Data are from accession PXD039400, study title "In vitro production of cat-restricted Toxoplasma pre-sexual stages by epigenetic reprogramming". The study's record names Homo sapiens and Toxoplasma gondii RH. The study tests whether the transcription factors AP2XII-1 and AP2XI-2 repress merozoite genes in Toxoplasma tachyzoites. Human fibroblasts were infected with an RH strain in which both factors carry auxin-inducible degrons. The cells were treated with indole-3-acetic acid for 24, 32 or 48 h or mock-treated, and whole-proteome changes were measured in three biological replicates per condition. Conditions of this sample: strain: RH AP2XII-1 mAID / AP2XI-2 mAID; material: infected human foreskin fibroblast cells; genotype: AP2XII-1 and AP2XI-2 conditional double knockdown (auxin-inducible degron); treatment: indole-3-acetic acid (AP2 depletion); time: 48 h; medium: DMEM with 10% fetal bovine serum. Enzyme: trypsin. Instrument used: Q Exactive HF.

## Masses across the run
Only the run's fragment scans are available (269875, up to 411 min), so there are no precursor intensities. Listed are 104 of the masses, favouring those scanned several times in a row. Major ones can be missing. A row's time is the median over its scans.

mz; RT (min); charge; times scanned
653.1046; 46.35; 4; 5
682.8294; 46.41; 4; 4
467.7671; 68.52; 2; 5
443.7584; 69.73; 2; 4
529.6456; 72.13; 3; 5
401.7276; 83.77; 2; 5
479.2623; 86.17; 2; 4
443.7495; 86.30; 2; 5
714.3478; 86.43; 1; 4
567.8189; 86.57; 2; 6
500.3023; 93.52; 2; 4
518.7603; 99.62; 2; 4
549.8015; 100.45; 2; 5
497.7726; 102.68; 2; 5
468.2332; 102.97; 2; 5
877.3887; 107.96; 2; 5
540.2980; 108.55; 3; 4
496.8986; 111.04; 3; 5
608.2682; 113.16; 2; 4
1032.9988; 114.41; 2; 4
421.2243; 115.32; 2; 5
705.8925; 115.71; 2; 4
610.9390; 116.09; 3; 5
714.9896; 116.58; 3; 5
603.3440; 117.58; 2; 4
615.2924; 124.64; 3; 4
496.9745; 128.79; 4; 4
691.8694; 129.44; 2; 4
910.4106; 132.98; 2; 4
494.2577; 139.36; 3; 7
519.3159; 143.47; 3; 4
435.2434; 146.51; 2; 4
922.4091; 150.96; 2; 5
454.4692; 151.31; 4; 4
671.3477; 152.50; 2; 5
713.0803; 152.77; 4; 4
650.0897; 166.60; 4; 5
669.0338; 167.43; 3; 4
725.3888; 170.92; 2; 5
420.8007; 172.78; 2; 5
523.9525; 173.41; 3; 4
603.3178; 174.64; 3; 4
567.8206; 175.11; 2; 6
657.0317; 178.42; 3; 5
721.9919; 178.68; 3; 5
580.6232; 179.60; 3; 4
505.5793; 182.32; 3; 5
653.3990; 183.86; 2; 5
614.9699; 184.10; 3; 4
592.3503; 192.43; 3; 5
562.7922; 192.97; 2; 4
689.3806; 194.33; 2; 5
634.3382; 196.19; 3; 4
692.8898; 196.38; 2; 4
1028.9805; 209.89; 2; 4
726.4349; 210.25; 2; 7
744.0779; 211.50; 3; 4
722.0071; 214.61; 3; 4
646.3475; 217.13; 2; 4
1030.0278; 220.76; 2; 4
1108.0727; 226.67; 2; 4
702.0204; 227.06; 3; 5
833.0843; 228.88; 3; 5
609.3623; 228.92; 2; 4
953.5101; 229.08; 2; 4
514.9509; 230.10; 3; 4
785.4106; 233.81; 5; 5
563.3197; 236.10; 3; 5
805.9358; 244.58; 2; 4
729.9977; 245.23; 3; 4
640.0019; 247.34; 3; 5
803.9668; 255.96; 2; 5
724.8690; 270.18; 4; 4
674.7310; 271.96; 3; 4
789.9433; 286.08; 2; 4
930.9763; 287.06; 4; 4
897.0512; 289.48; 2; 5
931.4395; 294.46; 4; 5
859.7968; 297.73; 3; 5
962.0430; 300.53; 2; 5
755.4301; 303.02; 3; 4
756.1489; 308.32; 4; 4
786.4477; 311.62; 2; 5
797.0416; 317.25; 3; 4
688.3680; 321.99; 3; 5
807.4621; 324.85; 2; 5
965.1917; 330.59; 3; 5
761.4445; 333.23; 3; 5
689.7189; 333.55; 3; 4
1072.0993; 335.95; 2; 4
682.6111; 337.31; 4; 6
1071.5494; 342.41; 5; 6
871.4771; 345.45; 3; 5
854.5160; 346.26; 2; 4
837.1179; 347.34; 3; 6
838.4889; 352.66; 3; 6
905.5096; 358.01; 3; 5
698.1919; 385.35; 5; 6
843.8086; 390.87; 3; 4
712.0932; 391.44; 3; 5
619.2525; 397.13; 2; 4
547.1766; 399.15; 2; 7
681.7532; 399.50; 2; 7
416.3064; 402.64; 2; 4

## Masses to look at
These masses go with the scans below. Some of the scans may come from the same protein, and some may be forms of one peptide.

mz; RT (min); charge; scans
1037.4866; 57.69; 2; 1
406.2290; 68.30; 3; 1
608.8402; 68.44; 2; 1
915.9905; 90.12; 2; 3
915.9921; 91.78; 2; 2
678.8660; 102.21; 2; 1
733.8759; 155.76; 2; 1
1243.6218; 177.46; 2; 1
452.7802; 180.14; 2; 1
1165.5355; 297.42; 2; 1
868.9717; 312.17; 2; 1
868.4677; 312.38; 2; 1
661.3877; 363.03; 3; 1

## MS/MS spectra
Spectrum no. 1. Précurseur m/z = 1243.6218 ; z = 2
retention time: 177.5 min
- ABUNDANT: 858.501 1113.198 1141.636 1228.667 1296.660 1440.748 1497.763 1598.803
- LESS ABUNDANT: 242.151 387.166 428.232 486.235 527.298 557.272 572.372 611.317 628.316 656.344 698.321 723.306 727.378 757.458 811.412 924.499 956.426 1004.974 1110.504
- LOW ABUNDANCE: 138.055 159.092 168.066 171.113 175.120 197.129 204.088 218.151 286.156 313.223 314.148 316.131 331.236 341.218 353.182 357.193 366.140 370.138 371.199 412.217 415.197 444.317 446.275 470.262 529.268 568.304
Best match: VAAVWEAC(cam)TGPDSPWTGQQIIAK as its M+1 isotope
Assignment confidence: secure, 99%
Other contenders: none in contention
Fragment ions: imm W = 159.092, b2+ = 171.113, y2+ = 218.151, b3+ = 242.151, internal-VW = 286.156, y3-H2O+ = 313.223, internal-GQQ = 314.148, internal-WE = 316.131, y3+ = 331.236, b4+ = 341.218, internal-AVW = 357.193, internal-WEA = 387.166, internal-VWE = 415.197, internal-AAVW = 428.232, y4+ = 444.317, internal-AVWE = 486.235, b5+ = 527.298, y5+ = 572.372, b6+ = 656.344, internal-PWTGQQ = 698.321, b7+ = 727.378, y7+ = 757.458, y8+ = 858.501, y10+ = 1141.636, y11+ = 1228.667, y13+ = 1440.748, y14+ = 1497.763, y15+ = 1598.803

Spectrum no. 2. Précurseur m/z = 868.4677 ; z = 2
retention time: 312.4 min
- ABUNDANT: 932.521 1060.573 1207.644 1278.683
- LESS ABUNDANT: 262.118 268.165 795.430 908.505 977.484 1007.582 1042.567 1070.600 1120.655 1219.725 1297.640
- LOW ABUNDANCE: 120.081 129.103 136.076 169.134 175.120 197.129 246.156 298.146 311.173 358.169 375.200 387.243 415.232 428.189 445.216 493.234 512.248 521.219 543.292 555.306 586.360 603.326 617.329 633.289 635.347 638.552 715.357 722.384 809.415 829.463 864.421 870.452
Best match: FNPVAFQPLSFLEAR
Assignment confidence: secure, 99%
Other contenders: none in contention
Fragment ions: imm F = 120.081, internal-PV-CO = 169.134, y1+ = 175.120, internal-PV = 197.129, y2+ = 246.156, b2+ = 262.118, internal-PVA = 268.165, internal-NPV = 311.173, y3-NH3+ = 358.169, y3+ = 375.200, internal-PVAF = 415.232, b5-NH3+ = 512.248, internal-PVAFQ = 543.292, y5+ = 635.347, y6+ = 722.384, y8+ = 932.521, y9-H2O+ = 1042.567, y9+ = 1060.573, y10+ = 1207.644, y11+ = 1278.683

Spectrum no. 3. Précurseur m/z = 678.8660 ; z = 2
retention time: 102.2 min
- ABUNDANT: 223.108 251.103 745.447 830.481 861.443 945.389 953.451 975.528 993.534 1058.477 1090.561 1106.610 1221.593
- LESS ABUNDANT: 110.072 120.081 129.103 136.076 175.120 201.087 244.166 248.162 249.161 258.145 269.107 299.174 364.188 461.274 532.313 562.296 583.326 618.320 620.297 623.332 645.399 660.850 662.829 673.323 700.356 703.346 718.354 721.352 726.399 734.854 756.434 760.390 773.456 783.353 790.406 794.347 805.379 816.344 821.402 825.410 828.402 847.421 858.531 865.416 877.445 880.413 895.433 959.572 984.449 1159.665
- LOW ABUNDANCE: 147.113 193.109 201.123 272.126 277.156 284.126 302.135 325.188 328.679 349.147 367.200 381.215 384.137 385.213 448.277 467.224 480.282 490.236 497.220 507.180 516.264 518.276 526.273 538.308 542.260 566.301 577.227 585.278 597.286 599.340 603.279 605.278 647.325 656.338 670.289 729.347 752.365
Best match: SYLYGQLANVTK
Assignment confidence: secure, 99%
Other contenders: none in contention
Fragment ions: y1-H2O+ = 129.103, imm Y = 136.076, y1+ = 147.113, a2+ = 223.108, y2+ = 248.162, b2+ = 251.103, internal-GQL = 299.174, b3+ = 364.188, y4+ = 461.274, y5+ = 532.313, y6+ = 645.399, y7-NH3+ = 756.434, y7+ = 773.456, b7+ = 825.410, y8+ = 830.481, y9-H2O+ = 975.528, y9+ = 993.534, y10+ = 1106.610

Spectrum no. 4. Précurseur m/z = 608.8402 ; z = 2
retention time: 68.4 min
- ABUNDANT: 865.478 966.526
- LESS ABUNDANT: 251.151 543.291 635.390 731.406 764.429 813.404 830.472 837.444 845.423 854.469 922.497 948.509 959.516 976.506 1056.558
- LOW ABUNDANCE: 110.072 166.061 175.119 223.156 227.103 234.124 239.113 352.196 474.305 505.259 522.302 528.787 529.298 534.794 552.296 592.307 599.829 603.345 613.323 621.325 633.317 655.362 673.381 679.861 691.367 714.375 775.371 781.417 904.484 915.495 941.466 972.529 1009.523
Best match: IHTTELFVTR
Assignment confidence: secure, 99%
Other contenders: none in contention
Fragment ions: imm H = 110.072, y1+ = 175.119, a2+ = 223.156, internal-HT = 239.113, b2+ = 251.151, b3+ = 352.196, y4+ = 522.302, y9-H2O++ = 543.291, y9++ = 552.296, prec-H2O++ = 599.829, y5+ = 635.390, y6+ = 764.429, y7+ = 865.478, y8-H2O+ = 948.509, y8+ = 966.526

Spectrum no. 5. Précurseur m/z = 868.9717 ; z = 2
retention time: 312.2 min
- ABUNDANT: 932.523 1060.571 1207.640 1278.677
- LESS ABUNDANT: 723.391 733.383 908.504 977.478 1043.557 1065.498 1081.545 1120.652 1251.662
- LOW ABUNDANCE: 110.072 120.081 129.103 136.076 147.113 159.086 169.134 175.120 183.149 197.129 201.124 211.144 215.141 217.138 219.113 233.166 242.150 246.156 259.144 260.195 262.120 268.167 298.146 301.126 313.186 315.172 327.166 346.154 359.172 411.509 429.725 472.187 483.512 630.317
Best match: FNPVAFQPLSFLEAR as its M+1 isotope
Assignment confidence: secure, 99%
Other contenders: none in contention
Fragment ions: imm F = 120.081, internal-PV-CO = 169.134, y1+ = 175.120, internal-PL-CO = 183.149, internal-PV = 197.129, internal-LS = 201.124, internal-PL = 211.144, internal-AF = 219.113, y2+ = 246.156, b2+ = 262.120, internal-PVA = 268.167, b3+ = 359.172, y8+ = 932.523, y9-NH3+ = 1043.557, y9+ = 1060.571, y10+ = 1207.640, y11+ = 1278.677

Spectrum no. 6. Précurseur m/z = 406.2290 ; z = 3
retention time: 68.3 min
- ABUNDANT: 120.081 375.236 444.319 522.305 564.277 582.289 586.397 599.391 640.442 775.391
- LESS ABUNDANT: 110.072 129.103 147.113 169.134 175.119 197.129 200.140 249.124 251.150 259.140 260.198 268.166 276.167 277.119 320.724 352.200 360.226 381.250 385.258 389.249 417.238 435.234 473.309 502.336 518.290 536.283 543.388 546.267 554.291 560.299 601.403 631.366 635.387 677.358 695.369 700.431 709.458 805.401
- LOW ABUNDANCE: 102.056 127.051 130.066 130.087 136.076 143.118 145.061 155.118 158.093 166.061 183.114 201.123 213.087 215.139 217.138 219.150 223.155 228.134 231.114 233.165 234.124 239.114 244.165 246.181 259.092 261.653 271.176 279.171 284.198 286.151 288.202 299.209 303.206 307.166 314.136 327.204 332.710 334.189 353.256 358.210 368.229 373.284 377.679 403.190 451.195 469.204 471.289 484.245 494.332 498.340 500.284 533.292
Same neutral mass as scan 4, at another charge and at about the same time. Shared peaks include that scan's b2+, b3+, y1+, y4+ and y5+.
Best match: IHTTELFVTR
Assignment confidence: secure, 99%
Other contenders: none in contention
Fragment ions: imm E = 102.056, imm H = 110.072, imm F = 120.081, y1-NH3+ = 158.093, y1+ = 175.119, internal-VT-H2O = 183.114, internal-VT = 201.123, a2+ = 223.155, internal-HT = 239.114, b2+ = 251.150, y2-NH3+ = 259.140, y4++ = 261.653, y2+ = 276.167, b3-H2O+ = 334.189, b3+ = 352.200, y3-NH3+ = 358.210, internal-LFV = 360.226, y3+ = 375.236, b4-H2O+ = 435.234, internal-HTTE = 469.204, y4+ = 522.305, a5+ = 554.291, b5-H2O+ = 564.277, b5+ = 582.289, y5+ = 635.387, b6-H2O+ = 677.358, b6+ = 695.369

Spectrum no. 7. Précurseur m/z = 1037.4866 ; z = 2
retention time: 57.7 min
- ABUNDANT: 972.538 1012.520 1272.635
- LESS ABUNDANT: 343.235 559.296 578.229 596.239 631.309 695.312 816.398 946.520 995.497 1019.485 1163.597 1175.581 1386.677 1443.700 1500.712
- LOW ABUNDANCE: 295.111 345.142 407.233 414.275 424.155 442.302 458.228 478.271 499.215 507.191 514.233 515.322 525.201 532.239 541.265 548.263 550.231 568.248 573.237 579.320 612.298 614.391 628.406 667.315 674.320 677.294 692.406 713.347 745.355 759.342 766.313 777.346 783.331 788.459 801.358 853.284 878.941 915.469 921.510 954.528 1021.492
Best match: DLGADTGGNPYPVAADQQQR as its M+1 isotope
Assignment confidence: secure, 99%
Other contenders: none in contention
Fragment ions: internal-GADT = 345.142, y4+ = 559.296, y5+ = 674.320, y13-H2O++ = 713.347, y6+ = 745.355, b9-H2O+ = 783.331, y7+ = 816.398, y8+ = 915.469, y9-NH3+ = 995.497, y9+ = 1012.520, y10+ = 1175.581, y11+ = 1272.635, y12+ = 1386.677, y13+ = 1443.700, y14+ = 1500.712

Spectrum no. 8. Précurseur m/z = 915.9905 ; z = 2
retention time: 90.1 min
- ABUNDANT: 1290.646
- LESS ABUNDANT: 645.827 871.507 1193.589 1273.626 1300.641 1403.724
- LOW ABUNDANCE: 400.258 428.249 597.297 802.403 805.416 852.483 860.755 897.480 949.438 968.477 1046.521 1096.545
Best match: LGVSALPPQYGTVSTGGAR
Assignment confidence: probable, 90%
Other contenders: none in contention
Fragment ions: b5+ = 428.249, y12++ = 597.297, y13++ = 645.827, y9+ = 805.416, y10+ = 968.477, y11+ = 1096.545, y12+ = 1193.589, y13-NH3+ = 1273.626, y13+ = 1290.646, y14+ = 1403.724

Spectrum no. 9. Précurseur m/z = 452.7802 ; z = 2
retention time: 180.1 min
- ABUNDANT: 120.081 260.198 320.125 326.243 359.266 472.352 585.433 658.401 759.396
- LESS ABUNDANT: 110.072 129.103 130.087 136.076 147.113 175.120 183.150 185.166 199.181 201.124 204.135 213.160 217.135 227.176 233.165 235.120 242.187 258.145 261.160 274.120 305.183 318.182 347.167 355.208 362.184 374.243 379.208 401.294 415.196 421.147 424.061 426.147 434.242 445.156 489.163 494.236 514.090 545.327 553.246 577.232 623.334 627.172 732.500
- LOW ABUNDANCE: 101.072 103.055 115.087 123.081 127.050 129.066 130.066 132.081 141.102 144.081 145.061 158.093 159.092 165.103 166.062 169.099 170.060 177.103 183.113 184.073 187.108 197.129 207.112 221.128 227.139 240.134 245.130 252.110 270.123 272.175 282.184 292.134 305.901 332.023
Best match: DGFLIVLK
Assignment confidence: secure, 99%
Other contenders: none in contention
Fragment ions: imm F = 120.081, y1-H2O+ = 129.103, y1-NH3+ = 130.087, a2+ = 145.061, y1+ = 147.113, internal-IV-CO = 185.166, internal-LI-CO = 199.181, internal-IV = 213.160, internal-LI = 227.176, internal-FL-CO = 233.165, y2-H2O+ = 242.187, y2+ = 260.198, internal-FL = 261.160, a3+ = 292.134, internal-GFL = 318.182, b3+ = 320.125, internal-LIV = 326.243, y3+ = 359.266, internal-FLI = 374.243, b4-H2O+ = 415.196, y4+ = 472.352, y5+ = 585.433, y6+ = 732.500

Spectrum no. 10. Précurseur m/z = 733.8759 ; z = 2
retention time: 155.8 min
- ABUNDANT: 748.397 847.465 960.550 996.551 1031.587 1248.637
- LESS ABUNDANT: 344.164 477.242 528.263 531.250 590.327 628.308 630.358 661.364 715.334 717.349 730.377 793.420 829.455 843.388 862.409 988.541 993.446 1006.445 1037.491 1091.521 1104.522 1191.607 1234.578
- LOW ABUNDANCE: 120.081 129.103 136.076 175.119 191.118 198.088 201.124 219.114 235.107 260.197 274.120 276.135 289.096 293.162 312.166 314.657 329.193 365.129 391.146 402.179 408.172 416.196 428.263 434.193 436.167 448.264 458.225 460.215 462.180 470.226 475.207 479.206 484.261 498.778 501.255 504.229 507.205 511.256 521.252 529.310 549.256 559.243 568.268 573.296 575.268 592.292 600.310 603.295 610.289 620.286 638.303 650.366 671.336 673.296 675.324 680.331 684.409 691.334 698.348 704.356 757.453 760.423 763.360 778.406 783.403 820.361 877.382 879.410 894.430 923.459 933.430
Best match: AFGC(cam)ALVSALGSSAR
Assignment confidence: secure, 99%
Other contenders: none in contention
Fragment ions: imm F = 120.081, y1+ = 175.119, a2+ = 191.118, b2+ = 219.114, b3+ = 276.135, internal-GC(cam)A = 289.096, internal-FGC(cam) = 365.129, internal-GC(cam)AL = 402.179, a4+ = 408.172, b4+ = 436.167, y5-NH3+ = 460.215, y5+ = 477.242, a5+ = 479.206, b5+ = 507.205, y6-NH3+ = 573.296, y6+ = 590.327, a6+ = 592.292, b6+ = 620.286, y7+ = 661.364, y8+ = 748.397, y9-H2O+ = 829.455, y9+ = 847.465, y10+ = 960.550, y11+ = 1031.587, y13+ = 1248.637

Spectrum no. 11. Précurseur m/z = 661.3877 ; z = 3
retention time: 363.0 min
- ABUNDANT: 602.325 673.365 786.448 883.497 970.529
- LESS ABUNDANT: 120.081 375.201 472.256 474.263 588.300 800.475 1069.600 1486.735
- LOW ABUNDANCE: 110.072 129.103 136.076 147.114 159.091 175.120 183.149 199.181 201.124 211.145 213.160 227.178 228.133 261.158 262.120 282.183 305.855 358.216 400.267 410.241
Best match: AAFNLALVLVSPLAGAVAER
Assignment confidence: secure, 99%
Other contenders: none in contention
Fragment ions: imm F = 120.081, y1+ = 175.120, internal-PL-CO = 183.149, internal-PL = 211.145, internal-LV = 213.160, internal-NL = 228.133, internal-FN = 262.120, internal-PLA = 282.183, y3+ = 375.201, internal-PLAGA = 410.241, y4+ = 474.263, y6+ = 602.325, y7+ = 673.365, y8+ = 786.448, b8+ = 800.475, y9+ = 883.497, y10+ = 970.529, y11+ = 1069.600

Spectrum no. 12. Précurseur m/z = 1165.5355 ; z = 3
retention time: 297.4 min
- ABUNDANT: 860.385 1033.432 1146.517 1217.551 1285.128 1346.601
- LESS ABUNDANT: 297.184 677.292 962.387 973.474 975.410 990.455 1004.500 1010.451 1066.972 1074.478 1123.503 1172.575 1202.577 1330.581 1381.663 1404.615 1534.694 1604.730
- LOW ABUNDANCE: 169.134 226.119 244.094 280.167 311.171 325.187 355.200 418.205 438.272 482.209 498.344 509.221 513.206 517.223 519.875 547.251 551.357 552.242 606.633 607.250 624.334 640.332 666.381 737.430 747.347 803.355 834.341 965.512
Best match: no reliable match

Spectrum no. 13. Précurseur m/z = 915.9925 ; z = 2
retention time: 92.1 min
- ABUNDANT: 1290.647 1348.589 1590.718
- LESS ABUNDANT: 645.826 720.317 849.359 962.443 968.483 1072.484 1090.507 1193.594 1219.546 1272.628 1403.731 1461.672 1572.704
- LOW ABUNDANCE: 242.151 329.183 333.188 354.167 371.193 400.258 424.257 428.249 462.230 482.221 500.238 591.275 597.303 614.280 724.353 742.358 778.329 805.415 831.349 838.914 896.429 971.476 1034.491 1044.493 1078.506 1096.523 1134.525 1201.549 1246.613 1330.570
Same precursor as scan 8, but 2 min later. Recurring here: that scan's b5+, y9+, y10+, y12+, y12++, y13+, y13++ and y14+.
Best match: LGVSALPPQYGTVSTGGAR
Assignment confidence: probable, 90%
Other contenders: none in contention
Fragment ions: a5+ = 400.258, b5+ = 428.249, y12++ = 597.303, y13++ = 645.826, y9+ = 805.415, y10+ = 968.483, y12+ = 1193.594, y13-H2O+ = 1272.628, y13+ = 1290.647, y14+ = 1403.731

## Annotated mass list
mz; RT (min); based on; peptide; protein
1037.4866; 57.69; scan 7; DLGADTGGNPYPVAADQQQR as its M+1 isotope; Ion-transport protein yf putative (B6KA89)
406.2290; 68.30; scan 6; IHTTELFVTR; Apicoplast triosephosphate translocator APT1 (A0A0F7V2H9)
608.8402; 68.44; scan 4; IHTTELFVTR; Apicoplast triosephosphate translocator APT1 (A0A0F7V2H9)
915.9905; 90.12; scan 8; LGVSALPPQYGTVSTGGAR; Apicoplast triosephosphate translocator APT1 (A0A0F7V2H9)
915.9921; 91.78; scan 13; LGVSALPPQYGTVSTGGAR; Apicoplast triosephosphate translocator APT1 (A0A0F7V2H9)
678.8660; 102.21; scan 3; SYLYGQLANVTK; Ion-transport protein yf putative (B6KA89)
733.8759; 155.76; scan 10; AFGC(cam)ALVSALGSSAR; Apicoplast triosephosphate translocator APT1 (A0A0F7V2H9)
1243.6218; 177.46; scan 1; VAAVWEAC(cam)TGPDSPWTGQQIIAK as its M+1 isotope; Apicoplast triosephosphate translocator APT1 (A0A0F7V2H9)
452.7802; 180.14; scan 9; DGFLIVLK; Ion-transport protein yf putative (B6KA89)
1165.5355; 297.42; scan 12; unlabelled; -
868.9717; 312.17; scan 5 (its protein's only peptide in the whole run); FNPVAFQPLSFLEAR as its M+1 isotope; Chromatin assembly factor 1 subunit, putative (V5BKQ4) (rests on one peptide)
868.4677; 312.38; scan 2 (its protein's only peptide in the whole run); FNPVAFQPLSFLEAR; Chromatin assembly factor 1 subunit, putative (V5BKQ4) (rests on one peptide)
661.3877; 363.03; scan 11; AAFNLALVLVSPLAGAVAER; Ion-transport protein yf putative (B6KA89)

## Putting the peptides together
- Scans 1, 4, 6, 8, 10 and 13: 4 peptides of Apicoplast triosephosphate translocator APT1 (BN1205_073420, A0A0F7V2H9, Toxoplasma gondii). These scans cover residues 7-25, 105-114, 193-207 and 254-276 of its 352 residues.
- Scans 3, 7, 9 and 11: 4 peptides of Ion-transport protein yf putative (BN1205_094290, B6KA89, Toxoplasma gondii). These scans cover residues 75-86, 113-132, 375-382 and 763-782 of its 788 residues.